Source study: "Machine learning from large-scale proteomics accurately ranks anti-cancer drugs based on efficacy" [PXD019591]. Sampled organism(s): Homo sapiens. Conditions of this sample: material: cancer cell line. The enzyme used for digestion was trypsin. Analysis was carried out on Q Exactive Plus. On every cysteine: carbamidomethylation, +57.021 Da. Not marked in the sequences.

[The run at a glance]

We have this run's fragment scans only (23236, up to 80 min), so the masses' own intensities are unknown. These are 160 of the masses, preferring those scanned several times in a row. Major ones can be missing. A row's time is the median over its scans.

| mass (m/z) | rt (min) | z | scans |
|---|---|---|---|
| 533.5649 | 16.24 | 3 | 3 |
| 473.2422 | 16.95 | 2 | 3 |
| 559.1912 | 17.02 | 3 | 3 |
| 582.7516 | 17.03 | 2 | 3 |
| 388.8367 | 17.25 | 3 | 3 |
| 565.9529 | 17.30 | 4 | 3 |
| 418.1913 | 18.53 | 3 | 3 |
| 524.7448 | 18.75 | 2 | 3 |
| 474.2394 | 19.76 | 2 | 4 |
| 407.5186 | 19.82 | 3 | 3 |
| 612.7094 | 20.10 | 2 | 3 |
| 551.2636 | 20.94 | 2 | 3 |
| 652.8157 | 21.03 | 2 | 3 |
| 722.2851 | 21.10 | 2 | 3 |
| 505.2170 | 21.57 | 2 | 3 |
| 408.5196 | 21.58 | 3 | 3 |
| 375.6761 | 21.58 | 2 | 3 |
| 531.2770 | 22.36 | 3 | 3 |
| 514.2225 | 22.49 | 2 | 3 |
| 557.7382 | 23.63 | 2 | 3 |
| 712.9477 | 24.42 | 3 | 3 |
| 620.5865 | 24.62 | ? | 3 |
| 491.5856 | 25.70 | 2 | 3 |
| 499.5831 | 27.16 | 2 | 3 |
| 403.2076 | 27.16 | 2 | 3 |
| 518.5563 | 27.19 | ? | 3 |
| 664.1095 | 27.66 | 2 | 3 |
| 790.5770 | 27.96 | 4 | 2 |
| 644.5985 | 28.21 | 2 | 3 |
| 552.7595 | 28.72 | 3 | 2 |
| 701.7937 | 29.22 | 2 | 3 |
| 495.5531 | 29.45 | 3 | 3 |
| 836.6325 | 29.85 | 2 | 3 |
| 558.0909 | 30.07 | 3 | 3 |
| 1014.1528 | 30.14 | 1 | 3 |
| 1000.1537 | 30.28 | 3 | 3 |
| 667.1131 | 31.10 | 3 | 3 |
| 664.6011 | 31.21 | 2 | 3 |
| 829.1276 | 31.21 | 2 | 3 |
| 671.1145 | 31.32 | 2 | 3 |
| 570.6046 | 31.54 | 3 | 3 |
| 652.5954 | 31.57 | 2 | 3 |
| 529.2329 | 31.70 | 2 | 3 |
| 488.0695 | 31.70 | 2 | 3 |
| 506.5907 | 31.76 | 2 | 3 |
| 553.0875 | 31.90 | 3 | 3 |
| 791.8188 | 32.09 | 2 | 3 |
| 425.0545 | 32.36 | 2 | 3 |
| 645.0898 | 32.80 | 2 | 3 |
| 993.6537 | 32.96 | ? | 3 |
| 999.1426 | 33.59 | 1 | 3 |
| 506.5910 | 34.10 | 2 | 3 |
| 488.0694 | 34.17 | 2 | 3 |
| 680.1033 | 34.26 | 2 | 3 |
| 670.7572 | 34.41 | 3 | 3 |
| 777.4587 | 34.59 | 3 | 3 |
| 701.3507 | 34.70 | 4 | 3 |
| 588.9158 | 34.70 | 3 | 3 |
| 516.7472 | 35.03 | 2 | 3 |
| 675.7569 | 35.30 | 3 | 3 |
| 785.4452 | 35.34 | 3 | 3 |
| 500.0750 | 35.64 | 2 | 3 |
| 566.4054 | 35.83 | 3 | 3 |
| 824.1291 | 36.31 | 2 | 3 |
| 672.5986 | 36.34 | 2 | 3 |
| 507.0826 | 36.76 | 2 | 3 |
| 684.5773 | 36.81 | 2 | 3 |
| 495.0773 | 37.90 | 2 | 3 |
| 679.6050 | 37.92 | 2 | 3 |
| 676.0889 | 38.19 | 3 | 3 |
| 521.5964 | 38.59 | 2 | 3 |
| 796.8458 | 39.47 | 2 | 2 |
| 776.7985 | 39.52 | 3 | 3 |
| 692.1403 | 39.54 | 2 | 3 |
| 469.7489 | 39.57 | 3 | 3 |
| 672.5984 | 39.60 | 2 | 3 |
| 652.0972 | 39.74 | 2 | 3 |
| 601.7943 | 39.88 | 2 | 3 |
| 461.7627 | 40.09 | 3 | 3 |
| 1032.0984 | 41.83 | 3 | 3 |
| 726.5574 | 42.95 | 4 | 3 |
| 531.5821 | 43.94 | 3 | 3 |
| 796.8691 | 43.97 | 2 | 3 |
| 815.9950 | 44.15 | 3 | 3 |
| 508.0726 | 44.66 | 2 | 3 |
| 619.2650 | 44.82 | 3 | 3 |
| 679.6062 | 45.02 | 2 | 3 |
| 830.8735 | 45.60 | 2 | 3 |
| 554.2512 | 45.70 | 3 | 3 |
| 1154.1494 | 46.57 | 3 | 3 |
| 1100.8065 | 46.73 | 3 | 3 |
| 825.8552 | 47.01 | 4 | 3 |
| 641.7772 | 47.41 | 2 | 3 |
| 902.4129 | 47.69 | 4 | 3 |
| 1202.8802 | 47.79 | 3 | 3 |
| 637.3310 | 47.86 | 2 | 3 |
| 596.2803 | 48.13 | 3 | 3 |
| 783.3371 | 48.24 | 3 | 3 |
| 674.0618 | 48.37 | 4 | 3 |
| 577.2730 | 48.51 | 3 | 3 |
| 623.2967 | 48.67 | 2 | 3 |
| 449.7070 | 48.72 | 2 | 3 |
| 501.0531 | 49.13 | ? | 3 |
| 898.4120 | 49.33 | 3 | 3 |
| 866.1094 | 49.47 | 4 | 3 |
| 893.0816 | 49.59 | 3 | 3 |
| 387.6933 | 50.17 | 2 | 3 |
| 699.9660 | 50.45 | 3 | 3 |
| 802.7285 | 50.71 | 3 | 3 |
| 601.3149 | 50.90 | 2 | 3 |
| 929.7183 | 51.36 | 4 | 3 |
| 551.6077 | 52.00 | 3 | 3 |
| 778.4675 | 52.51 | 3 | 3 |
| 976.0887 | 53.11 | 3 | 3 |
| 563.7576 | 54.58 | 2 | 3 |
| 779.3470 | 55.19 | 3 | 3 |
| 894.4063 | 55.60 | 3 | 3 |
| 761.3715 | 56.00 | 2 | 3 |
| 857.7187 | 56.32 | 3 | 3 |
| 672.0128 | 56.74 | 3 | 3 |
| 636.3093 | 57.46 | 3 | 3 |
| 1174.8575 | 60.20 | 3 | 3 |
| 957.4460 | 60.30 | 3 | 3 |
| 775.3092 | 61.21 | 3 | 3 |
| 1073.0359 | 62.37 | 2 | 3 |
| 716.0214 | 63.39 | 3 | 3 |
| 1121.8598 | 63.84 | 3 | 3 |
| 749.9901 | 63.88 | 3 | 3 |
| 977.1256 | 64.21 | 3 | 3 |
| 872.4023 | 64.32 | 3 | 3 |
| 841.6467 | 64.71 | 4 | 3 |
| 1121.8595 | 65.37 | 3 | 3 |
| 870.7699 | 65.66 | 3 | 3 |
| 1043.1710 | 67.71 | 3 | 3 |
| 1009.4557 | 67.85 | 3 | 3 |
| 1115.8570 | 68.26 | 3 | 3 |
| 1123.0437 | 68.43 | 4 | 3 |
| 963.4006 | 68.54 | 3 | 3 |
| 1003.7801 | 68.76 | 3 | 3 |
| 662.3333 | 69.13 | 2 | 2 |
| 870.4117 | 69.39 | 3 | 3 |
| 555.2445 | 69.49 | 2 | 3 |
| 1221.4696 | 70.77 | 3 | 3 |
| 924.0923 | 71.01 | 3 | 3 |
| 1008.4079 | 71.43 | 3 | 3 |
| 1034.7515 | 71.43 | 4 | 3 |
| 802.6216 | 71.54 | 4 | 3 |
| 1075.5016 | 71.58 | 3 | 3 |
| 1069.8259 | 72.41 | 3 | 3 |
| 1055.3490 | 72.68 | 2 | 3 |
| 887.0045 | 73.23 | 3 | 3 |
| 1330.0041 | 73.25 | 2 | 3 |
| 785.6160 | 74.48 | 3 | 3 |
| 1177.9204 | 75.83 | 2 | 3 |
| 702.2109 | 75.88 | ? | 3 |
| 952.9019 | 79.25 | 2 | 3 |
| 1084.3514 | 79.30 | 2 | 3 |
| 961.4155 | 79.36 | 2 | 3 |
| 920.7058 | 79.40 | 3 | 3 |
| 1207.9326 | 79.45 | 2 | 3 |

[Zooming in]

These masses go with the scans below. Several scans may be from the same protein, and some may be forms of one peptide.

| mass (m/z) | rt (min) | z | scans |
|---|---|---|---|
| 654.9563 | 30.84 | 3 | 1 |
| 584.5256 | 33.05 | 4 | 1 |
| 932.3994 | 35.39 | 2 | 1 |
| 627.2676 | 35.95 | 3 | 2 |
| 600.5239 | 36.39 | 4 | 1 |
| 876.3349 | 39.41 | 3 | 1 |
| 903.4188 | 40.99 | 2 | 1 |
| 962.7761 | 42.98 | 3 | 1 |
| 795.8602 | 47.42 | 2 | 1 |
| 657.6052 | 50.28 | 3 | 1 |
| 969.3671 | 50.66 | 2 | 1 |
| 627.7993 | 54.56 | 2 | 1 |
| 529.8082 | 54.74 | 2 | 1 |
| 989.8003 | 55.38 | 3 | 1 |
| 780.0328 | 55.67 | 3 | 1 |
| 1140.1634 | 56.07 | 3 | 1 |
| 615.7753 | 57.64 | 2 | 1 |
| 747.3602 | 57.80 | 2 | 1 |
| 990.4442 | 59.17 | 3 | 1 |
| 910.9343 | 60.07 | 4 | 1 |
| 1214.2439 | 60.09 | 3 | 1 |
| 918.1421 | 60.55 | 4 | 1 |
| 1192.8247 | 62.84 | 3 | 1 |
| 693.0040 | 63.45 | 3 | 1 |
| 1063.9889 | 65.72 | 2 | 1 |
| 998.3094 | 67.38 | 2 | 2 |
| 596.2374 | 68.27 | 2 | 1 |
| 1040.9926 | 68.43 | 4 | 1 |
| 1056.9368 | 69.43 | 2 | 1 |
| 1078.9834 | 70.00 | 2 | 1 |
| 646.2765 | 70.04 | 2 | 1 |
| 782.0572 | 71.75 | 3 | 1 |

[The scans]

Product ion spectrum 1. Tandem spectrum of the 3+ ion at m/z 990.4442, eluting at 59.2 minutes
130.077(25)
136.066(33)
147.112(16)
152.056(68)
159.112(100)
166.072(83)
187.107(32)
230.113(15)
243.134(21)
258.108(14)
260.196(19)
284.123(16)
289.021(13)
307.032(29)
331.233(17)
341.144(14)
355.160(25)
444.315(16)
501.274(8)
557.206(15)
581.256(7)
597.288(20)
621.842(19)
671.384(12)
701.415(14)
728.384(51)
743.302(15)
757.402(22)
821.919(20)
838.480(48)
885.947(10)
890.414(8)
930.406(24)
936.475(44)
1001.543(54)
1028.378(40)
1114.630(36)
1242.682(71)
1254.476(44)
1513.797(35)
Peak identities: [(147.112, "y1"), (260.196, "y2"), (331.233, "y3"), (444.315, "y4"), (701.415, "y6"), (838.480, "y7"), (1001.543, "y8"), (501.274, "y8²⁺"), (1114.630, "y9"), (1242.682, "y11"), (621.842, "y11²⁺"), (671.384, "y12²⁺"), (1513.797, "y14"), (757.402, "y14²⁺"), (821.919, "y15²⁺"), (885.947, "y16²⁺"), (936.475, "y17²⁺"), (187.107, "b2"), (341.144, "b4-H2O"), (743.302, "b7-H3PO4"), (159.112, "a2"), (230.113, "int(QT)"), (258.108, "int(EQ)")]
Peptide call: SVGDES[Phospho]WEQTQEGDVGALYHEQLALK
Probability: 90%
Could also be: S[Phospho]VGDESWEQTQEGDVGALYHEQLALK 5%
Same sequence; the site is what is uncertain.

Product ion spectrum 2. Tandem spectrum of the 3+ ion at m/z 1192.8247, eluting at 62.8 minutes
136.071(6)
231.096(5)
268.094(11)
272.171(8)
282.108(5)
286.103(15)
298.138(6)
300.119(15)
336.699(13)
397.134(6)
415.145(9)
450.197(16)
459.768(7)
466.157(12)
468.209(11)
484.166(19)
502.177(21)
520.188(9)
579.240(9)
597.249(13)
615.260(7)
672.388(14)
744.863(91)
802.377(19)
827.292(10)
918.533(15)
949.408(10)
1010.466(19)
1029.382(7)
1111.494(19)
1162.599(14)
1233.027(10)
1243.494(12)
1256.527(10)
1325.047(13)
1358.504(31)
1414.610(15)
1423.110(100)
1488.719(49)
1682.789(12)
Peak identities: [(272.171, "y2"), (672.388, "y5"), (336.699, "y5²⁺"), (918.533, "y7"), (459.768, "y7²⁺"), (1162.599, "y9"), (1488.719, "y12"), (744.863, "y12²⁺"), (802.377, "y13²⁺"), (1010.466, "y17²⁺"), (1111.494, "y19²⁺"), (520.188, "b5"), (286.103, "b3-H2O"), (415.145, "b4-H2O"), (502.177, "b5-H2O"), (615.260, "b6-H2O"), (231.096, "int(TE)")]
Peptide call: DSTESIPVS[Phospho]DEDSDAMVDDPNDEDFVPFRPR
Probability: 80%

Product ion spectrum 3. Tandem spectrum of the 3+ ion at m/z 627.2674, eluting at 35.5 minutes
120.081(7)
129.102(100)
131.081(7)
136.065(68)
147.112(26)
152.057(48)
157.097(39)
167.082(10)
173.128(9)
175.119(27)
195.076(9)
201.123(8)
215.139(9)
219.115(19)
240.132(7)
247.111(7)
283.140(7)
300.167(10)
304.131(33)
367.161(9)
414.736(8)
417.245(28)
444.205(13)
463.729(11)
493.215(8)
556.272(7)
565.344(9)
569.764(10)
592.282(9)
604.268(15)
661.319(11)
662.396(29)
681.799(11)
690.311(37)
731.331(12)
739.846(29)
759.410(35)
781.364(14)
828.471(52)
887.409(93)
Peak identities: [(147.112, "y1"), (417.245, "y4"), (661.319, "y6"), (887.409, "y8"), (444.205, "y8²⁺"), (569.764, "y10²⁺"), (157.097, "b2"), (304.131, "b3"), (604.268, "y11-H3PO4²⁺"), (690.311, "y13-H3PO4²⁺"), (739.846, "y14-H3PO4²⁺"), (240.132, "b3-CH4SO"), (781.364, "b8-H3PO4"), (129.102, "a2"), (173.128, "int(VT-CO)"), (201.123, "int(VT)"), (219.115, "int(VM[Oxidation]-CO)"), (247.111, "int(VM[Oxidation])")]
Peptide call: GVM[Oxidation]VTAS[Phospho]HNPEEDNGVK
Probability: 95%
Could also be: GVM[Oxidation]VT[Phospho]ASHNPEEDNGVK 5%
Same sequence; the site is what is uncertain.

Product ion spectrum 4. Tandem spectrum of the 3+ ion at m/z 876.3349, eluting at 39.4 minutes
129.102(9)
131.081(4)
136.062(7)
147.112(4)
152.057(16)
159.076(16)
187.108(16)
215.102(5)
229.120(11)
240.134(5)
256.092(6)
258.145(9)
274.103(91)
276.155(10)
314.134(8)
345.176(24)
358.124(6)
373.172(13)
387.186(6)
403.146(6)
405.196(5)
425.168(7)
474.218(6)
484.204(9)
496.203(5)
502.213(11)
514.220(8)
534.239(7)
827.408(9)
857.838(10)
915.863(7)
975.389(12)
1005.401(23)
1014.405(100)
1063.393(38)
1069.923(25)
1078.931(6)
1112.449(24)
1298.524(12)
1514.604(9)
Peak identities: [(147.112, "y1"), (276.155, "y2"), (405.196, "y3"), (534.239, "y4"), (1063.393, "y17²⁺"), (159.076, "b2"), (274.103, "b3"), (373.172, "b4"), (502.213, "b5"), (129.102, "y1-H2O"), (258.145, "y2-H2O"), (387.186, "y3-H2O"), (975.389, "y8-H3PO4"), (1112.449, "y9-H3PO4"), (1298.524, "y10-H3PO4"), (1514.604, "y12-H3PO4"), (857.838, "y14-H3PO4²⁺"), (1014.405, "y17-H3PO4²⁺"), (1078.931, "y18-H3PO4²⁺"), (256.092, "b3-H2O"), (484.204, "b5-H2O"), (131.081, "a2"), (345.176, "a4"), (474.218, "a5"), (187.108, "int(DV-CO)"), (215.102, "int(DV)"), (229.120, "int(VE)"), (314.134, "int(PTD)"), (403.146, "int(DAES)")]
Peptide call: TGDVEPTDAESEWHS[Phospho]ENEEEEK
Probability: 99%

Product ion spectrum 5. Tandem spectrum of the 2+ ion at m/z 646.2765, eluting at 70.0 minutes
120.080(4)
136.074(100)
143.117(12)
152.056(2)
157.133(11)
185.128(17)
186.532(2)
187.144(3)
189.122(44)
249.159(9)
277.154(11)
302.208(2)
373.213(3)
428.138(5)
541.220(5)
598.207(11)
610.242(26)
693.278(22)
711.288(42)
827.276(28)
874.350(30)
Peak identities: [(189.122, "y2"), (302.208, "y3"), (827.276, "b7"), (157.133, "int(LA-CO)"), (185.128, "int(LA)"), (249.159, "int(LY-CO)"), (277.154, "int(LY)"), (136.074, "imm Y")]
Peptide call: TSS[Phospho]EDNLYLAV
Probability: 25%
Could also be: TS[Phospho]SEDNLYLAV 20%; T[Phospho]SSEDNLYLAV 5%
Same sequence; the site is what is uncertain.

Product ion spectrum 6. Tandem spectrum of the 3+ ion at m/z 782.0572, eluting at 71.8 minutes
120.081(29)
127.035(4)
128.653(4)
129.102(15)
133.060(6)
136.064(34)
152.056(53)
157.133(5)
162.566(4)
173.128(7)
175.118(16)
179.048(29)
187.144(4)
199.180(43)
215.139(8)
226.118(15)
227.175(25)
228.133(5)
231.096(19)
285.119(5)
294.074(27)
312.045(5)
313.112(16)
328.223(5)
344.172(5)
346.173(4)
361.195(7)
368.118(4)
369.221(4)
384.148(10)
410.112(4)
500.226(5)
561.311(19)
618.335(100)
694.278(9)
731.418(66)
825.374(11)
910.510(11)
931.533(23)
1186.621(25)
Peak identities: [(175.118, "y1"), (361.195, "y2"), (561.311, "y4"), (618.335, "y5"), (731.418, "y6"), (931.533, "y8"), (227.175, "b2"), (328.223, "b3"), (344.172, "y2-NH3"), (1186.621, "y11-H3PO4"), (199.180, "a2"), (187.144, "int(LT-CO)"), (215.139, "int(LT)"), (231.096, "int(TE)"), (120.081, "imm F")]
Peptide call: LLTEVDFNKS[Phospho]DASLLGSLWR
Probability: 85%

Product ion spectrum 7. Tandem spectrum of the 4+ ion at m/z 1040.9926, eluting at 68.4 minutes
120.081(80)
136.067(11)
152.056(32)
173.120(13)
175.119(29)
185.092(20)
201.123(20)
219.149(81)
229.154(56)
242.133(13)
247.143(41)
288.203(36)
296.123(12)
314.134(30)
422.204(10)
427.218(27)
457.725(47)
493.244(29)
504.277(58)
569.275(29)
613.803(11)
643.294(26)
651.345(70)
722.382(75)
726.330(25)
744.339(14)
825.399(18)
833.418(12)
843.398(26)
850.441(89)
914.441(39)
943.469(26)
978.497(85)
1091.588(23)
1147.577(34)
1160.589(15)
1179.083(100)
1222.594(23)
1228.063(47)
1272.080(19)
Peak identities: [(175.119, "y1"), (288.203, "y2"), (504.277, "y4"), (651.345, "y5"), (722.382, "y6"), (850.441, "y7"), (978.497, "y8"), (1091.588, "y9"), (1272.080, "y23²⁺"), (247.143, "b2"), (1160.589, "b11"), (833.418, "y7-NH3"), (219.149, "a2"), (185.092, "int(PS)"), (201.123, "int(TV)"), (296.123, "int(PSE-H2O)"), (314.134, "int(PSE)"), (427.218, "int(PSEI)"), (643.294, "int(PSEITD)"), (120.081, "imm F")]
Peptide call: VFPSEITDTVAASTAQS[Phospho]PGM[Oxidation]NLSHSASSLSLQQAFSELR
Probability: 35%
Could also be: VFPSEITDTVAASTAQSPGM[Oxidation]NLSHSASSLS[Phospho]LQQAFSELR 15%; VFPSEITDTVAASTAQSPGM[Oxidation]NLSHSASS[Phospho]LSLQQAFSELR 10%; VFPSEITDTVAASTAQSPGM[Oxidation]NLSHSAS[Phospho]SLSLQQAFSELR 10%
Same sequence; the site is what is uncertain.

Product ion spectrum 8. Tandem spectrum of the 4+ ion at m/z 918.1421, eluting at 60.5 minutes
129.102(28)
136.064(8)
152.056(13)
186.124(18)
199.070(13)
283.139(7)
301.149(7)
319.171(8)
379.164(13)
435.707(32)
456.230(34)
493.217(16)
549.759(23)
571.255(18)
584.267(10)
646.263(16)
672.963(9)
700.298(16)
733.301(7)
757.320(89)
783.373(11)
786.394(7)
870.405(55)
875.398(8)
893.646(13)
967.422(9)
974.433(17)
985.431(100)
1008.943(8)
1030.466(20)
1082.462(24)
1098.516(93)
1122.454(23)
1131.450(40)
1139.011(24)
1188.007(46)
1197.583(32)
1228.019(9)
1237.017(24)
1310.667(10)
Peak identities: [(319.171, "y3"), (456.230, "y4"), (571.255, "y5"), (700.298, "y6"), (757.320, "y7"), (379.164, "y7²⁺"), (870.405, "y8"), (435.707, "y8²⁺"), (985.431, "y9"), (493.217, "y9²⁺"), (1098.516, "y10"), (549.759, "y10²⁺"), (1197.583, "y11"), (1310.667, "y12"), (186.124, "b2"), (301.149, "b3"), (646.263, "b6"), (733.301, "b7"), (1030.466, "b10"), (584.267, "b11²⁺"), (783.373, "b15²⁺"), (967.422, "y9-H2O"), (283.139, "b3-H2O"), (875.398, "b17-H3PO4²⁺"), (1131.450, "b21-H3PO4²⁺"), (1188.007, "b22-H3PO4²⁺"), (893.646, "precursor-H3PO4⁴⁺")]
Peptide call: GKDETDSPTVHLGLDS[Phospho]DSES[Phospho]ELVIDLGEDHSGR
Probability: 45%
Could also be: GKDETDSPTVHLGLDS[Phospho]DS[Phospho]ESELVIDLGEDHSGR 40%; GKDETDSPTVHLGLDSDS[Phospho]ES[Phospho]ELVIDLGEDHSGR 10%
Same sequence; the site is what is uncertain.

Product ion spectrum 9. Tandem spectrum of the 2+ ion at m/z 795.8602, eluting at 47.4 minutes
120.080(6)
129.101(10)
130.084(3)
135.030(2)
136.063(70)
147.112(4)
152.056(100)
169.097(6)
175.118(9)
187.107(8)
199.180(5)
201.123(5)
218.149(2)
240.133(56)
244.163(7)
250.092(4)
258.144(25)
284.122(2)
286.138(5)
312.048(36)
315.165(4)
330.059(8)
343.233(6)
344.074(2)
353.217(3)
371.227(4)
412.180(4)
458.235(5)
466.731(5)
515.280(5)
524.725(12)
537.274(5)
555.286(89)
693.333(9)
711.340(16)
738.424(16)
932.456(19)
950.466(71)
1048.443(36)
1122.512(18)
Peak identities: [(175.118, "y1"), (458.235, "y4"), (555.286, "y5"), (1048.443, "y10"), (524.725, "y10²⁺"), (258.144, "b3"), (371.227, "b4"), (537.274, "y5-H2O"), (711.340, "y7-H3PO4"), (950.466, "y10-H3PO4"), (1122.512, "y12-H3PO4"), (240.133, "b3-H2O"), (353.217, "b4-H2O"), (343.233, "a4"), (169.097, "int(PA)"), (201.123, "int(SL)"), (284.122, "int(DPA)"), (286.138, "int(LGD)")]
Peptide call: GSLLGDPAASS[Phospho]PPGER
Probability: 65%
Could also be: GSLLGDPAAS[Phospho]SPPGER 20%
Same sequence; the site is what is uncertain.

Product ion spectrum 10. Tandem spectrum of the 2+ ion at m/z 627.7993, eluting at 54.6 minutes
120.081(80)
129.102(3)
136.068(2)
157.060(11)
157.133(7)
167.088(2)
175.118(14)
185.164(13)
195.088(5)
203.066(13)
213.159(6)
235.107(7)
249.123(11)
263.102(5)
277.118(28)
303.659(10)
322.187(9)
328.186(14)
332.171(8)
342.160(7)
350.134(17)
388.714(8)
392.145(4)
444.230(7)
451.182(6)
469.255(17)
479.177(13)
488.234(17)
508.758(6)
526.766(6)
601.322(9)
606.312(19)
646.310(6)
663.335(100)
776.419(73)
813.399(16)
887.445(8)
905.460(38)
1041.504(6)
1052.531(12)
Peak identities: [(175.118, "y1"), (322.187, "y2"), (469.255, "y3"), (606.312, "y4"), (663.335, "y5"), (332.171, "y5²⁺"), (776.419, "y6"), (388.714, "y6²⁺"), (905.460, "y7"), (1052.531, "y8"), (526.766, "y8²⁺"), (203.066, "b2"), (350.134, "b3"), (479.177, "b4"), (646.310, "y5-NH3"), (887.445, "y7-H2O"), (444.230, "y7-H2O²⁺"), (451.182, "a4"), (195.088, "int(GH)"), (235.107, "int(DF-CO)"), (249.123, "int(FE-CO)"), (263.102, "int(DF)"), (277.118, "int(FE)"), (392.145, "int(DFE)"), (120.081, "imm F")]
Peptide call: SDFEIGHFFR
Probability: 99%

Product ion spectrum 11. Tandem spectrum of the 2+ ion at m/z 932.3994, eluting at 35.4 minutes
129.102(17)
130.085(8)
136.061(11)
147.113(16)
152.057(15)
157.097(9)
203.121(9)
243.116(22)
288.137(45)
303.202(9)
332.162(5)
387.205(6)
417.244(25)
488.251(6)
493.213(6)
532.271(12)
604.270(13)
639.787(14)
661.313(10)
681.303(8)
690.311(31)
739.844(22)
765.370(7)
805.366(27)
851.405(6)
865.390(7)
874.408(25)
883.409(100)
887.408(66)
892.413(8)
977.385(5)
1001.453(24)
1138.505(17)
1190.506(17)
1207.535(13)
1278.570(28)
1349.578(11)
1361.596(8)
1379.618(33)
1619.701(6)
Relative to scan 3, the neutral mass is about 16.00 Da lighter. Shared peaks include that scan's b2, y1, y4, y6 and y8. Moved by the same mass: scan 3's b3 to 288.137.
Peak identities: [(147.113, "y1"), (303.202, "y3"), (417.244, "y4"), (532.271, "y5"), (661.313, "y6"), (887.408, "y8"), (1001.453, "y9"), (1138.505, "y10"), (157.097, "b2"), (288.137, "b3"), (387.205, "b4"), (488.251, "b5"), (977.385, "b9"), (130.085, "y1-NH3"), (1207.535, "y11-H3PO4"), (604.270, "y11-H3PO4²⁺"), (1278.570, "y12-H3PO4"), (639.787, "y12-H3PO4²⁺"), (1379.618, "y13-H3PO4"), (690.311, "y13-H3PO4²⁺"), (739.844, "y14-H3PO4²⁺"), (805.366, "y15-H3PO4²⁺"), (765.370, "b8-H3PO4"), (1349.578, "b13-H3PO4"), (1619.701, "b16-H3PO4"), (129.102, "a2"), (883.409, "precursor-H3PO4²⁺"), (332.162, "int(MVT)")]
Peptide call: GVMVTAS[Phospho]HNPEEDNGVK
Probability: 99%

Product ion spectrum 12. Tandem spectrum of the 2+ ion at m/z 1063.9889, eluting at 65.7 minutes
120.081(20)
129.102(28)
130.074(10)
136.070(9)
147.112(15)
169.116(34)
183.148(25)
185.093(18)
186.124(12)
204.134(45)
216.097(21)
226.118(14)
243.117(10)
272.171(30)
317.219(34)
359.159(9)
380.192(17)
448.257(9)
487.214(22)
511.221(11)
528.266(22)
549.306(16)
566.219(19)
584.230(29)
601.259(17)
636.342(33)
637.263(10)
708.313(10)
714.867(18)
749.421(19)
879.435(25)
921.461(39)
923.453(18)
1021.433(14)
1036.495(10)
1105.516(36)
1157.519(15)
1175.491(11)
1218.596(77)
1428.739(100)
Peak identities: [(147.112, "y1"), (204.134, "y2"), (317.219, "y3"), (448.257, "y4"), (549.306, "y5"), (636.342, "y6"), (749.421, "y7"), (921.461, "y9"), (1036.495, "y10"), (359.159, "b4"), (487.214, "b5"), (601.259, "b6"), (186.124, "y2-H2O"), (1105.516, "y11-H3PO4"), (1218.596, "y12-H3PO4"), (1428.739, "y14-H3PO4"), (714.867, "y14-H3PO4²⁺"), (879.435, "y17-H3PO4²⁺"), (584.230, "b6-NH3"), (129.102, "a2"), (216.097, "int(SQ)")]
Peptide call: VGDSQNPLLS[Phospho]DGDLSTMIGK
Probability: 99%

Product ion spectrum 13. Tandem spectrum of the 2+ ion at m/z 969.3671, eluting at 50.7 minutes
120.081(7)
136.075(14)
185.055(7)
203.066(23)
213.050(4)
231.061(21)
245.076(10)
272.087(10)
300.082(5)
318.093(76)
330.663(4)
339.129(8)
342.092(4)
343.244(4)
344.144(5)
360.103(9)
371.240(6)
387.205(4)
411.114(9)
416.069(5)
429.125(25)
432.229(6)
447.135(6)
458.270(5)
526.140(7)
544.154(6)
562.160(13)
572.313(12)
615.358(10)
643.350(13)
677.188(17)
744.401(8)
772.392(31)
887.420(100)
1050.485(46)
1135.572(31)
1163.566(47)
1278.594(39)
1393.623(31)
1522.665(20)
Peak identities: [(416.069, "y3"), (371.240, "b3"), (458.270, "b4"), (572.313, "b5"), (643.350, "b6"), (772.392, "b7"), (887.420, "b8"), (1050.485, "b9"), (1163.566, "b10"), (1278.594, "b11"), (1393.623, "b12"), (1522.665, "b13"), (203.066, "y2-H3PO4"), (318.093, "y3-H3PO4"), (447.135, "y4-H3PO4"), (562.160, "y5-H3PO4"), (677.188, "y6-H3PO4"), (343.244, "a3"), (615.358, "a6"), (744.401, "a7"), (1135.572, "a10"), (231.061, "int(DD)"), (245.076, "int(ED)"), (342.092, "int(DDE-H2O)"), (344.144, "int(LDD)"), (360.103, "int(DDE)"), (136.075, "imm Y")]
Peptide call: RTLSNAEDYLDDEDS[Phospho]D
Probability: 99%

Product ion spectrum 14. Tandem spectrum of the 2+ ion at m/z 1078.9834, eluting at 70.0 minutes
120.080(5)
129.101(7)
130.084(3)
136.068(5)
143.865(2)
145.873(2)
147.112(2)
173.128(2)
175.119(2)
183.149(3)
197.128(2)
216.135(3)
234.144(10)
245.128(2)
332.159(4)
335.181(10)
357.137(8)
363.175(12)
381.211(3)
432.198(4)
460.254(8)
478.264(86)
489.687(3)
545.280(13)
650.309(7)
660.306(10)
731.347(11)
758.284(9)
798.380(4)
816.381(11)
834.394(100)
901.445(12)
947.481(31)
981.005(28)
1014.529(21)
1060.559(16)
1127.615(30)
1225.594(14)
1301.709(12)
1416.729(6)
Peak identities: [(147.112, "y1"), (234.144, "y2"), (381.211, "y3"), (478.264, "y4"), (650.309, "y6"), (834.394, "y8"), (947.481, "y9"), (1060.559, "y10"), (1301.709, "y13"), (1416.729, "y14"), (129.101, "y1-H2O"), (130.084, "y1-NH3"), (216.135, "y2-H2O"), (460.254, "y4-H2O"), (816.381, "y8-H2O"), (363.175, "b4-H3PO4"), (758.284, "b7-H3PO4"), (1225.594, "b12-H3PO4"), (245.128, "int(PF)"), (332.159, "int(PFS)"), (357.137, "int(PSGD)"), (120.080, "imm F")]
Peptide call: GS[Phospho]VHS[Phospho]LDAGLLLPSGDPFSK
Probability: 99%

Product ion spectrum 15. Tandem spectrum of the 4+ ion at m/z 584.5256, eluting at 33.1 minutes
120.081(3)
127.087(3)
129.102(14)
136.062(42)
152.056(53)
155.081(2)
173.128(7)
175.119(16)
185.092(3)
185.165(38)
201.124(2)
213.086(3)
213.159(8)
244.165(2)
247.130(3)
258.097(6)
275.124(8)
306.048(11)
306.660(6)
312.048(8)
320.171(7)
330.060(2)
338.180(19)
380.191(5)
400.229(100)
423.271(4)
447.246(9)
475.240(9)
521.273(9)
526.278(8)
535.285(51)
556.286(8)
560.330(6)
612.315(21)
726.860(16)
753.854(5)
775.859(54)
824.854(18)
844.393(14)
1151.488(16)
Peak identities: [(175.119, "y1"), (400.229, "y3"), (612.315, "y5"), (306.660, "y5²⁺"), (824.854, "y14²⁺"), (213.159, "b2"), (775.859, "y14-H3PO4²⁺"), (844.393, "y15-H3PO4²⁺"), (185.165, "a2"), (173.128, "int(LS-CO)"), (185.092, "int(PD-CO)"), (201.124, "int(LS)"), (213.086, "int(PD)"), (247.130, "int(HH-CO)"), (275.124, "int(HH)"), (320.171, "int(SLH-H2O)"), (338.180, "int(SLH)"), (475.240, "int(SLHH)")]
Peptide call: VLSLHHPPDRTSDST[Phospho]PDPQR
Probability: 30%
Could also be: VLSLHHPPDRTSDS[Phospho]TPDPQR 25%; VLSLHHPPDRTS[Phospho]DSTPDPQR 25%; VLSLHHPPDRT[Phospho]SDSTPDPQR 10%
Same sequence; the site is what is uncertain.

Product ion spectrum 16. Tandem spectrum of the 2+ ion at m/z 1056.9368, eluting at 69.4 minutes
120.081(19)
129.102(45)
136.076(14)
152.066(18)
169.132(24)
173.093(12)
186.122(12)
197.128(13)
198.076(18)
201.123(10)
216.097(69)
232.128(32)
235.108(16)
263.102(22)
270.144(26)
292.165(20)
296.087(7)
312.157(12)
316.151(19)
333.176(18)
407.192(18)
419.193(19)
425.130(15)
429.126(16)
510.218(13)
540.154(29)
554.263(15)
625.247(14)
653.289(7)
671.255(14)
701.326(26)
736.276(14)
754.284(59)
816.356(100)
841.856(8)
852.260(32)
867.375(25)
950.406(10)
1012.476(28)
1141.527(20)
Peak identities: [(232.128, "y2"), (333.176, "y3"), (292.165, "b2"), (407.192, "b3"), (554.263, "b4"), (701.326, "b5"), (816.356, "b6"), (1012.476, "b8"), (1141.527, "b9"), (316.151, "y3-NH3"), (841.856, "b14-H3PO4²⁺"), (312.157, "int(DPV)"), (120.081, "imm F"), (136.076, "imm Y")]
Peptide call: YKDFFDPVES[Phospho]DEDITNV
Probability: 98%

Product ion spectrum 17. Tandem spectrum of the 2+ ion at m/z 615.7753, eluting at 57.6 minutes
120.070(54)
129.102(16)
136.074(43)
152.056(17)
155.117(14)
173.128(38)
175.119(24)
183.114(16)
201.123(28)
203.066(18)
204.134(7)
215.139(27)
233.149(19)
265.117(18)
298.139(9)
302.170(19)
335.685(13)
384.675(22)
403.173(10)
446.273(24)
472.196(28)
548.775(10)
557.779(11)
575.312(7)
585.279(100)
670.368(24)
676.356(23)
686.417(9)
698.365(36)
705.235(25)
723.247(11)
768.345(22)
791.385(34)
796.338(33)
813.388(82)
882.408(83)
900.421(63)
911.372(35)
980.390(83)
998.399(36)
Peak identities: -
Peptide call: unknown

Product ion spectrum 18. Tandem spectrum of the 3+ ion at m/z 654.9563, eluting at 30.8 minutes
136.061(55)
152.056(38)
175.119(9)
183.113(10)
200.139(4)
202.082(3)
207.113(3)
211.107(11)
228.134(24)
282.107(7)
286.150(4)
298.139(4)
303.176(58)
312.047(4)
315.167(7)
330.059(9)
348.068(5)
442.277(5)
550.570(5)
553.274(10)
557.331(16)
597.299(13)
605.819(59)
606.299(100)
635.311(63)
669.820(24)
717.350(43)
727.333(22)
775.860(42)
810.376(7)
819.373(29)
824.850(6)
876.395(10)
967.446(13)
Peak identities: [(175.119, "y1"), (303.176, "y2"), (717.350, "y6"), (635.311, "y11²⁺"), (824.850, "y14²⁺"), (228.134, "b2"), (315.167, "b3"), (286.150, "y2-NH3"), (669.820, "y12-H3PO4²⁺"), (727.333, "y13-H3PO4²⁺"), (775.860, "y14-H3PO4²⁺"), (819.373, "y15-H3PO4²⁺"), (876.395, "y16-H3PO4²⁺"), (211.107, "b2-NH3"), (298.139, "b3-NH3"), (200.139, "a2"), (202.082, "int(NS)"), (553.274, "int(PPRSD)")]
Peptide call: LNSPDS[Phospho]PPRSDPTTDQR
Probability: 99%

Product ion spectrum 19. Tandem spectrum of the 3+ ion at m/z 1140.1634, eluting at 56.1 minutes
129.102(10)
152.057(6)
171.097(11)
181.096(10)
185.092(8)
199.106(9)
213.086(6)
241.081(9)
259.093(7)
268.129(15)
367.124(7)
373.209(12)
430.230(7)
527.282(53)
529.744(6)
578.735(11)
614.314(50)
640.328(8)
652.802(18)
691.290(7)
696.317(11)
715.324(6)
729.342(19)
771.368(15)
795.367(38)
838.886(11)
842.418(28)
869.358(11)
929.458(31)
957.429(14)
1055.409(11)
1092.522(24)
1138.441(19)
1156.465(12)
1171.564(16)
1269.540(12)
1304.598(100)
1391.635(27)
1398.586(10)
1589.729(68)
Peak identities: [(373.209, "y3"), (430.230, "y4"), (527.282, "y5"), (614.314, "y6"), (729.342, "y7"), (842.418, "y8"), (929.458, "y9"), (1092.522, "y10"), (1304.598, "y12"), (652.802, "y12²⁺"), (1391.635, "y13"), (696.317, "y13²⁺"), (1589.729, "y15"), (795.367, "y15²⁺"), (838.886, "y16²⁺"), (869.358, "b7"), (1055.409, "b9"), (1156.465, "b10"), (578.735, "b10²⁺"), (1269.540, "b11"), (1398.586, "b12"), (129.102, "y1-H2O"), (640.328, "b6-H3PO4"), (771.368, "b7-H3PO4"), (957.429, "b9-H3PO4"), (1138.441, "b10-H2O"), (529.744, "b10-H3PO4²⁺"), (1171.564, "b11-H3PO4"), (691.290, "b12-NH3²⁺"), (715.324, "b13-H3PO4²⁺"), (181.096, "int(PT-H2O)"), (185.092, "int(SP)"), (199.106, "int(PT)"), (213.086, "int(PD)"), (241.081, "int(EE-H2O)"), (259.093, "int(EE)")]
Peptide call: KALS[Phospho]EEMADTLEEGSASPTSPDYSLDSPGPEK
Probability: 99%

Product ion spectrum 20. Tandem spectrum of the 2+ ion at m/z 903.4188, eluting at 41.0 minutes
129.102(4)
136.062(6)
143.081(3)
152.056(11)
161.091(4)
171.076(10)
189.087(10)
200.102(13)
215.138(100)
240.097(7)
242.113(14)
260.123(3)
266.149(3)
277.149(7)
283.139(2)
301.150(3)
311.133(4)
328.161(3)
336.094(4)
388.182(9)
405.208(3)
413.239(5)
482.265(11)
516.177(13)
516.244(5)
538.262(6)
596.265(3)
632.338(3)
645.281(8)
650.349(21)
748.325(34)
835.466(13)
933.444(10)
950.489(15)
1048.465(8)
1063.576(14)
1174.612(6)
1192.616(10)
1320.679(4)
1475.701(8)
Peak identities: [(215.138, "y2"), (413.239, "y4"), (748.325, "y7"), (933.444, "y9"), (1048.465, "y10"), (189.087, "b2"), (260.123, "b3"), (388.182, "b4"), (516.244, "b5"), (645.281, "b6"), (482.265, "y5-H3PO4"), (650.349, "y7-H3PO4"), (835.466, "y9-H3PO4"), (950.489, "y10-H3PO4"), (1063.576, "y11-H3PO4"), (1192.616, "y12-H3PO4"), (1320.679, "y13-H3PO4"), (171.076, "b2-H2O"), (242.113, "b3-H2O"), (161.091, "a2"), (200.102, "int(AQ)"), (283.139, "int(TAQ-H2O)"), (301.150, "int(TAQ)"), (328.161, "int(AQQ)"), (336.094, "int(PAS[Phospho])")]
Peptide call: STAQQELDGKPAS[Phospho]PTPV
Probability: 99%

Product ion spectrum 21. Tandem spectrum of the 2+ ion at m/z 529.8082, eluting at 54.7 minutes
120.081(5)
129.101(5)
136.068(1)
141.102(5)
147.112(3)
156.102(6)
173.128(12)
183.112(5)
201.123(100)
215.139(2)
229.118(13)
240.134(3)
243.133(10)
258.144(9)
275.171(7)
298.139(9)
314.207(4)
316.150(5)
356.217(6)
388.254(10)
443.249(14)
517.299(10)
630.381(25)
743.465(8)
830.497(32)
Peak identities: [(147.112, "y1"), (275.171, "y2"), (388.254, "y3"), (517.299, "y4"), (630.381, "y5"), (743.465, "y6"), (830.497, "y7"), (229.118, "b2"), (316.150, "b3"), (129.101, "y1-H2O"), (258.144, "y2-NH3"), (298.139, "b3-H2O"), (201.123, "a2"), (215.139, "int(LE-CO)"), (243.133, "int(LE)"), (314.207, "int(ISI)"), (356.217, "int(ILE)"), (443.249, "int(SILE)")]
Peptide call: DISILEIQK
Probability: 99%

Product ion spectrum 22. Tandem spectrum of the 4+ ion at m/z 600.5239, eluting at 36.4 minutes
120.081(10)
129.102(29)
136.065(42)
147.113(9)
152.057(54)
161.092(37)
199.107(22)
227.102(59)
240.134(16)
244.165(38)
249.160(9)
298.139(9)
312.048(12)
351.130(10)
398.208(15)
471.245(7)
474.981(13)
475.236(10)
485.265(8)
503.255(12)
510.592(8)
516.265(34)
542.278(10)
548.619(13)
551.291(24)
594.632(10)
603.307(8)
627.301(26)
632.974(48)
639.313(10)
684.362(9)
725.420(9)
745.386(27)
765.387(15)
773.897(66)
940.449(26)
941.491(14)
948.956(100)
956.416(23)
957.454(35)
Peak identities: [(161.092, "y2"), (725.420, "b6"), (941.491, "b8"), (471.245, "b8²⁺"), (745.386, "b13²⁺"), (773.897, "b14²⁺"), (516.265, "b14³⁺"), (548.619, "b15³⁺"), (240.134, "b2-H2O"), (765.387, "b14-NH3²⁺"), (298.139, "int(PEA)")]
Peptide call: KEKPELSEPSHLNGPSS[Phospho]DPEAA
Probability: 50%
Could also be: KEKPELSEPSHLNGPS[Phospho]SDPEAA 35%
Same sequence; the site is what is uncertain.

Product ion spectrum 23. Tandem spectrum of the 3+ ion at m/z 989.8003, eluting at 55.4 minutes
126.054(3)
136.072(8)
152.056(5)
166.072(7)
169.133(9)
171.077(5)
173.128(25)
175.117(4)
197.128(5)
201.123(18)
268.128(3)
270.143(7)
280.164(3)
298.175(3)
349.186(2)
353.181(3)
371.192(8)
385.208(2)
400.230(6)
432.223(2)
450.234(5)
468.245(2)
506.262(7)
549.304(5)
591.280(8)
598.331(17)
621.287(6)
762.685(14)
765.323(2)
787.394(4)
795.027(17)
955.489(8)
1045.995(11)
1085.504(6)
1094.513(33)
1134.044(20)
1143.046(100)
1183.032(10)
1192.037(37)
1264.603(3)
Peak identities: [(175.117, "y1"), (400.230, "y3"), (598.331, "y5"), (765.323, "y6"), (1192.037, "y21²⁺"), (201.123, "b2"), (1264.603, "y12-H3PO4"), (1045.995, "y19-H3PO4²⁺"), (1094.513, "y20-H3PO4²⁺"), (1143.046, "y21-H3PO4²⁺"), (1183.032, "y21-H2O²⁺"), (270.143, "b3-H2O"), (371.192, "b4-H2O"), (468.245, "b5-H2O"), (173.128, "a2"), (169.133, "int(PV-CO)"), (197.128, "int(PV)"), (280.164, "int(TPV-H2O)"), (298.175, "int(TPV)"), (385.208, "int(VSTP)"), (506.262, "int(PPPVD)"), (621.287, "int(PPPVDD)")]
Peptide call: TVSTPVPPPVDDTWLQSASSHS[Phospho]PTPQR
Probability: 80%

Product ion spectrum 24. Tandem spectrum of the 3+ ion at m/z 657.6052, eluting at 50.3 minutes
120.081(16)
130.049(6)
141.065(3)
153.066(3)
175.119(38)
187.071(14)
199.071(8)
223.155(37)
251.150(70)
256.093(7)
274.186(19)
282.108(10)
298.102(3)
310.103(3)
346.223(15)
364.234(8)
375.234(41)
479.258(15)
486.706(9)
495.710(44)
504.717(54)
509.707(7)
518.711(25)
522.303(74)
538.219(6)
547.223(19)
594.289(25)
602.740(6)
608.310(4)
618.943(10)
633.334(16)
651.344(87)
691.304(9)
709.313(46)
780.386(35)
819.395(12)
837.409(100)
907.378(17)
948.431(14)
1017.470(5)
Peak identities: [(175.119, "y1"), (274.186, "y2"), (375.234, "y3"), (522.303, "y4"), (651.344, "y5"), (780.386, "y6"), (837.409, "y7"), (251.150, "b2"), (364.234, "b3"), (479.258, "b4"), (594.289, "b5"), (709.313, "b6"), (633.334, "y5-H2O"), (819.395, "y7-H2O"), (948.431, "y8-H2O"), (346.223, "b3-H2O"), (691.304, "b6-H2O"), (907.378, "b8-H3PO4"), (518.711, "b9-H3PO4²⁺"), (547.223, "b10-H3PO4²⁺"), (223.155, "a2"), (187.071, "int(EG)"), (120.081, "imm F")]
Peptide call: HLLDDDES[Phospho]EGEEFTVR
Probability: 99%

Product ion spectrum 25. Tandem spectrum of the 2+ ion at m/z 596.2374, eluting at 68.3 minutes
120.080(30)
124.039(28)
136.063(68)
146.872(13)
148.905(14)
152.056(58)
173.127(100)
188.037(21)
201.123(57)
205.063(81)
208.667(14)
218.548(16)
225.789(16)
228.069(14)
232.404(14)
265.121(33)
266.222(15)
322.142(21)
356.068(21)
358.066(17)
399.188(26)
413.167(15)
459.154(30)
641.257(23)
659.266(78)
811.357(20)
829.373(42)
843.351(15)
Peak identities: [(265.121, "y2"), (322.142, "y3"), (201.123, "b2"), (399.188, "b4-H3PO4"), (659.266, "b6-H3PO4"), (829.373, "b8-H3PO4"), (173.127, "a2")]
Peptide call: SLS[Phospho]EMEIGM[Oxidation]V
Probability: 95%

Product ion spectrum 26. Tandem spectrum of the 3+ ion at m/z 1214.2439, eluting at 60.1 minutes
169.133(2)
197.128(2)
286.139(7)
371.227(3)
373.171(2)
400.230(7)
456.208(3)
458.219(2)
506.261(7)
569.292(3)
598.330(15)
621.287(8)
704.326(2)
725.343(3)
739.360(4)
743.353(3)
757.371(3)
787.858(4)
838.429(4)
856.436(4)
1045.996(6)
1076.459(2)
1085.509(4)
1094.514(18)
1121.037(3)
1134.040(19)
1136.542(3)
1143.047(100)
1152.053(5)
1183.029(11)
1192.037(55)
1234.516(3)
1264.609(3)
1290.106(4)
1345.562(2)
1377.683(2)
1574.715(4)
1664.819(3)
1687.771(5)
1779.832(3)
Peak identities: [(400.230, "y3"), (598.330, "y5"), (1076.459, "y9"), (1234.516, "y11"), (1192.037, "y21²⁺"), (1290.106, "y23²⁺"), (286.139, "b3"), (1136.542, "y11-H3PO4"), (1264.609, "y12-H3PO4"), (1345.562, "y12-NH3"), (1377.683, "y13-H3PO4"), (1664.819, "y15-H3PO4"), (1779.832, "y16-H3PO4"), (1045.996, "y19-H3PO4²⁺"), (1094.514, "y20-H3PO4²⁺"), (1143.047, "y21-H3PO4²⁺"), (1183.029, "y21-H2O²⁺"), (569.292, "b6-H2O"), (757.371, "b8-H2O"), (856.436, "b9-H2O"), (169.133, "int(PV-CO)"), (197.128, "int(PV)"), (373.171, "int(GDIS)"), (506.261, "int(PPPVD)"), (621.287, "int(PPPVDD)")]
Peptide call: IGDISTSTVSTPVPPPVDDTWLQSASSHS[Phospho]PTPQR
Probability: 55%
Could also be: IGDISTSTVSTPVPPPVDDTWLQSASS[Phospho]HSPTPQR 15%; IGDISTSTVSTPVPPPVDDTWLQSAS[Phospho]SHSPTPQR 15%
Same sequence; the site is what is uncertain.

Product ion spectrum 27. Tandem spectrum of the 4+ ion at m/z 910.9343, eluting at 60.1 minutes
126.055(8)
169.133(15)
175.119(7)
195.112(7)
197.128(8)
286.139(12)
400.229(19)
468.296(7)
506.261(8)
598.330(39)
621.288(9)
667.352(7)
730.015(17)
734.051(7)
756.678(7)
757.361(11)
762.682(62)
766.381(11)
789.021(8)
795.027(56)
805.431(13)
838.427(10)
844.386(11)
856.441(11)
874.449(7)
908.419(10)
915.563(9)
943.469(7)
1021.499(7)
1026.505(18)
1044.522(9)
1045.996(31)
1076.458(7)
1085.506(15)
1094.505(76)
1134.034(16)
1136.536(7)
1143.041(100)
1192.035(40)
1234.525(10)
Peak identities: [(175.119, "y1"), (400.229, "y3"), (598.330, "y5"), (1076.458, "y9"), (1234.525, "y11"), (762.682, "y20³⁺"), (1192.035, "y21²⁺"), (795.027, "y21³⁺"), (286.139, "b3"), (874.449, "b9"), (667.352, "y6-H3PO4"), (1136.536, "y11-H3PO4"), (1045.996, "y19-H3PO4²⁺"), (1143.041, "y21-H3PO4²⁺"), (856.441, "b9-H2O"), (943.469, "b10-H2O"), (1044.522, "b11-H2O"), (169.133, "int(PV-CO)"), (195.112, "int(PP)"), (197.128, "int(PV)"), (506.261, "int(PPPVD)"), (621.288, "int(PPPVDD)")]
Peptide call: IGDISTSTVSTPVPPPVDDTWLQSASSHS[Phospho]PTPQR
Probability: 80%

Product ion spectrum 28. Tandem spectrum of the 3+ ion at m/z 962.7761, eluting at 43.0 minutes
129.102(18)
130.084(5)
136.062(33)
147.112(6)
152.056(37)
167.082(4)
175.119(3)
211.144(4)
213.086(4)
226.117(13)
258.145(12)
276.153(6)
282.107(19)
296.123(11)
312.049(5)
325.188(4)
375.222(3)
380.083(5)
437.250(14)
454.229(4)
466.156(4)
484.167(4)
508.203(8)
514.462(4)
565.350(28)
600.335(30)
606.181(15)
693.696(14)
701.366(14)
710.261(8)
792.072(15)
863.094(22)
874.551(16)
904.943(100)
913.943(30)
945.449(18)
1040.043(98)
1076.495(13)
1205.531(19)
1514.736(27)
Peak identities: [(147.112, "y1"), (276.153, "y2"), (375.222, "y3"), (600.335, "y5"), (945.449, "y8"), (1076.495, "y9"), (1205.531, "y10"), (1514.736, "y13"), (1040.043, "y18²⁺"), (380.083, "b3"), (129.102, "y1-H2O"), (130.084, "y1-NH3"), (258.145, "y2-H2O"), (282.107, "b3-H3PO4"), (484.167, "b5-H3PO4"), (710.261, "b7-H3PO4"), (325.188, "int(PQV)"), (437.250, "int(PPNK)"), (454.229, "int(PQVE)")]
Peptide call: DS[Phospho]PDSPEPPNKKPLVEMDETPQVEK
Probability: 50%
Could also be: DSPDS[Phospho]PEPPNKKPLVEMDETPQVEK 40%
Same sequence; the site is what is uncertain.

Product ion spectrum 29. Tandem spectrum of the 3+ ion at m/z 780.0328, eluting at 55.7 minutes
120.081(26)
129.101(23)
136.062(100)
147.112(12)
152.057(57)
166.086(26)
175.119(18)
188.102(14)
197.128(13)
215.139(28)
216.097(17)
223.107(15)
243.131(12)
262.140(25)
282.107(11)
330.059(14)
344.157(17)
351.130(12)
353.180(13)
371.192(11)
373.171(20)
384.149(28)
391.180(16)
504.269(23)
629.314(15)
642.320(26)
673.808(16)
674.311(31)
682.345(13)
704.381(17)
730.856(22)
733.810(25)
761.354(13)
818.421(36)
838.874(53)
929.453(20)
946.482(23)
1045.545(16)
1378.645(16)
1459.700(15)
Peak identities: [(147.112, "y1"), (262.140, "y2"), (391.180, "y3"), (504.269, "y4"), (704.381, "y6"), (818.421, "y7"), (946.482, "y8"), (1045.545, "y9"), (629.314, "y11²⁺"), (216.097, "b2"), (344.157, "b3"), (129.101, "y1-H2O"), (373.171, "y3-H2O"), (929.453, "y8-NH3"), (682.345, "b6-NH3"), (188.102, "a2"), (353.180, "int(QIE-H2O)"), (371.192, "int(QIE)")]
Peptide call: NTQIELQSS[Phospho]PDVQNSLLEDK
Probability: 75%
Could also be: NTQIELQS[Phospho]SPDVQNSLLEDK 25%
Same sequence; the site is what is uncertain.

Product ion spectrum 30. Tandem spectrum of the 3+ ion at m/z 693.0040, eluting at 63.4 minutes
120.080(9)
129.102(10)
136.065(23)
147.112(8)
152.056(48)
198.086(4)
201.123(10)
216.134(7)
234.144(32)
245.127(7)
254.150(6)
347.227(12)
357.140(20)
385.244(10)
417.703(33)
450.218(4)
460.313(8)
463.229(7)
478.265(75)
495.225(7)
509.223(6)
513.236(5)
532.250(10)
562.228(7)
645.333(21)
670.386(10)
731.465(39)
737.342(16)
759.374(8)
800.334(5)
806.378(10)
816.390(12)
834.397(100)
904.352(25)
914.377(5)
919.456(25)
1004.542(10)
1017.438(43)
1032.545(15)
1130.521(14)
Compared with scan 14, this peptide measures about 79.96 Da lighter. The peaks in common include scan 14's y1, y2, y4 and y8.
Peak identities: [(147.112, "y1"), (234.144, "y2"), (478.265, "y4"), (737.342, "y7"), (834.397, "y8"), (417.703, "y8²⁺"), (904.352, "b9"), (1017.438, "b10"), (509.223, "b10²⁺"), (1130.521, "b11"), (129.102, "y1-H2O"), (816.390, "y8-H2O"), (806.378, "b9-H3PO4"), (919.456, "b10-H3PO4"), (1032.545, "b11-H3PO4"), (216.134, "a3"), (245.127, "int(PF)"), (357.140, "int(PSGD)"), (120.080, "imm F")]
Peptide call: GSVHS[Phospho]LDAGLLLPSGDPFSK
Probability: 60%
Could also be: GS[Phospho]VHSLDAGLLLPSGDPFSK 30%
Same sequence; the site is what is uncertain.

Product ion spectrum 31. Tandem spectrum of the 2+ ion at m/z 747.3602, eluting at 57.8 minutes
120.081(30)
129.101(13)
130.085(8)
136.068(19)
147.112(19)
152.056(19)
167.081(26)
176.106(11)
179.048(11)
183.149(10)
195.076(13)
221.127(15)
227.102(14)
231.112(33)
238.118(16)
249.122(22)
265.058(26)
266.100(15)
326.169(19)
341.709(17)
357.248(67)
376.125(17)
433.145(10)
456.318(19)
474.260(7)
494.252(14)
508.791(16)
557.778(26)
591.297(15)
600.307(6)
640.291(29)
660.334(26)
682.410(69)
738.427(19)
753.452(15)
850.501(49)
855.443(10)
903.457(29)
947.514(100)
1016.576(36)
Peak identities: [(147.112, "y1"), (357.248, "y3"), (456.318, "y4"), (682.410, "y6"), (341.709, "y6²⁺"), (753.452, "y7"), (850.501, "y8"), (557.778, "y10²⁺"), (249.122, "b2"), (129.101, "y1-H2O"), (130.085, "y1-NH3"), (1016.576, "y10-H3PO4"), (508.791, "y10-H3PO4²⁺"), (231.112, "b2-H2O"), (221.127, "a2"), (227.102, "int(PE)"), (265.058, "int(PS[Phospho])"), (326.169, "int(PEV)"), (433.145, "int(PS[Phospho]PA)"), (120.081, "imm F")]
Peptide call: FTMPS[Phospho]PAPEVPLK
Probability: 99%

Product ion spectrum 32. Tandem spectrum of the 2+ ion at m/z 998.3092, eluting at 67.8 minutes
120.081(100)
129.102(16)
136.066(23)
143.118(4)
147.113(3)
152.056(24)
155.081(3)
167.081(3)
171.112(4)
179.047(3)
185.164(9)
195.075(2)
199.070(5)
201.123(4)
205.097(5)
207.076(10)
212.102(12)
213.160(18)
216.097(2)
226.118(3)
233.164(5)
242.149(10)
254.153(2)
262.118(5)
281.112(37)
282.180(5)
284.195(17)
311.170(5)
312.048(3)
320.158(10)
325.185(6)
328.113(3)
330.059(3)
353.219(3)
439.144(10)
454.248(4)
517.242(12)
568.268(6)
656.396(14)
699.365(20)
Peak identities: [(281.112, "y2"), (328.113, "b3-H3PO4"), (262.118, "int(GFG)"), (120.081, "imm F")]
Peptide call: EES[Phospho]EES[Phospho]DEDMGFGLFD
Probability: 60%

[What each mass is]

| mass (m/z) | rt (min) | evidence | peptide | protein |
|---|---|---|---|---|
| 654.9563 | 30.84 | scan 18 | LNSPDS[Phospho]PPRSDPTTDQR | SRF |
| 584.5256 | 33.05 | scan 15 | VLSLHHPPDRTSDST[Phospho]PDPQR (site uncertain) | NUP98 |
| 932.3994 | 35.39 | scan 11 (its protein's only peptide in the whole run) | GVMVTAS[Phospho]HNPEEDNGVK | PGM3 (rests on one peptide) |
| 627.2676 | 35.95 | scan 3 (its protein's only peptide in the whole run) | GVM[Oxidation]VTAS[Phospho]HNPEEDNGVK (site uncertain) | PGM3 (rests on one peptide) |
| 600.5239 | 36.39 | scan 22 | KEKPELSEPSHLNGPSS[Phospho]DPEAA (site uncertain) | WNK1 |
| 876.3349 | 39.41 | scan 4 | TGDVEPTDAESEWHS[Phospho]ENEEEEK | NAP1L4 |
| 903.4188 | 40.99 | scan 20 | STAQQELDGKPAS[Phospho]PTPV | COPB2 |
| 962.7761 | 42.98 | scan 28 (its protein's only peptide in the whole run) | DS[Phospho]PDSPEPPNKKPLVEMDETPQVEK (site uncertain) | INTS13 (rests on one peptide) |
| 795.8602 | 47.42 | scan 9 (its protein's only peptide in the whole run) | GSLLGDPAASS[Phospho]PPGER (site uncertain) | ELL (rests on one peptide) |
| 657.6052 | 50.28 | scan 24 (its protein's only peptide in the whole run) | HLLDDDES[Phospho]EGEEFTVR | RBPJ (rests on one peptide) |
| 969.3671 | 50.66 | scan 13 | RTLSNAEDYLDDEDS[Phospho]D | OSTF1 |
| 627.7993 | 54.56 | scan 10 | SDFEIGHFFR | NAP1L4 |
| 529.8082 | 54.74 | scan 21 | DISILEIQK | HSPA9 |
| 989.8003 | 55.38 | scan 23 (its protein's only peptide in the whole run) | TVSTPVPPPVDDTWLQSASSHS[Phospho]PTPQR (uncertain) | DNM2, if the peptide is right (rests on one peptide) |
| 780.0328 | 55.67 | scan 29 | NTQIELQSS[Phospho]PDVQNSLLEDK (site uncertain) | TASOR |
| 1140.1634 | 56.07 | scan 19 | KALS[Phospho]EEMADTLEEGSASPTSPDYSLDSPGPEK | SASH3 |
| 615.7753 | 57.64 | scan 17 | unknown | - |
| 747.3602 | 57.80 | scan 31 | FTMPS[Phospho]PAPEVPLK | NUP98 |
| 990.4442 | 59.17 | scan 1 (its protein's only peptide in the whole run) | SVGDES[Phospho]WEQTQEGDVGALYHEQLALK (site uncertain) | UTP20 (rests on one peptide) |
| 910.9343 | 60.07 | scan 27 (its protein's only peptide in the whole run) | IGDISTSTVSTPVPPPVDDTWLQSASSHS[Phospho]PTPQR (uncertain) | DNM2, if the peptide is right (rests on one peptide) |
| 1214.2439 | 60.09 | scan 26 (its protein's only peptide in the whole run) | IGDISTSTVSTPVPPPVDDTWLQSASSHS[Phospho]PTPQR (site uncertain) | DNM2 (rests on one peptide) |
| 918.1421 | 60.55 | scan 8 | GKDETDSPTVHLGLDS[Phospho]DSES[Phospho]ELVIDLGEDHSGR (site uncertain) | ZMYND8 |
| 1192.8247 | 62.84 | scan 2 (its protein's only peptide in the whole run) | DSTESIPVS[Phospho]DEDSDAMVDDPNDEDFVPFRPR (uncertain) | ZMYM3, if the peptide is right (rests on one peptide) |
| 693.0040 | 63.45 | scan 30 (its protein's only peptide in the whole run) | GSVHS[Phospho]LDAGLLLPSGDPFSK (site uncertain) | RABEP1 (rests on one peptide) |
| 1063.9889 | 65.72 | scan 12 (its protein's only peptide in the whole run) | VGDSQNPLLS[Phospho]DGDLSTMIGK | GTF2B (rests on one peptide) |
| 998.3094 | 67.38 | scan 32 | EES[Phospho]EES[Phospho]DEDMGFGLFD (uncertain) | RPLP0 (or a close relative), if the peptide is right |
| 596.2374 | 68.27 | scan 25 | SLS[Phospho]EMEIGM[Oxidation]V | SRF |
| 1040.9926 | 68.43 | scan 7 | VFPSEITDTVAASTAQS[Phospho]PGM[Oxidation]NLSHSASSLSLQQAFSELR (only a guess) | WNK1, if the peptide is right |
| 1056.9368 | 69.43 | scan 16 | YKDFFDPVES[Phospho]DEDITNV | MPHOSPH10 |
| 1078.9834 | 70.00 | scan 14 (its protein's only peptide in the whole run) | GS[Phospho]VHS[Phospho]LDAGLLLPSGDPFSK | RABEP1 (rests on one peptide) |
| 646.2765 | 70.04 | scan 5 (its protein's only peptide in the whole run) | TSS[Phospho]EDNLYLAV (only a guess) | PLEC, if the peptide is right (rests on one peptide) |
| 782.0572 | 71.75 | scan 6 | LLTEVDFNKS[Phospho]DASLLGSLWR | BLM |

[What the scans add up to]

- Scans 4 and 10: 2 peptides of Nucleosome assembly protein 1-like 4 (NAP1L4, Q99733). These scans cover residues 111-132 and 315-324 of its 375 residues.
- Scans 15 and 31: 2 peptides of Nuclear pore complex protein Nup98-Nup96 (NUP98, P52948). These scans cover residues 1095-1107 and 1758-1777 of its 1817 residues.
- Scans 18 and 25: 2 peptides of Serum response factor (SRF, P11831). These scans cover residues 101-110 and 219-235 of its 508 residues.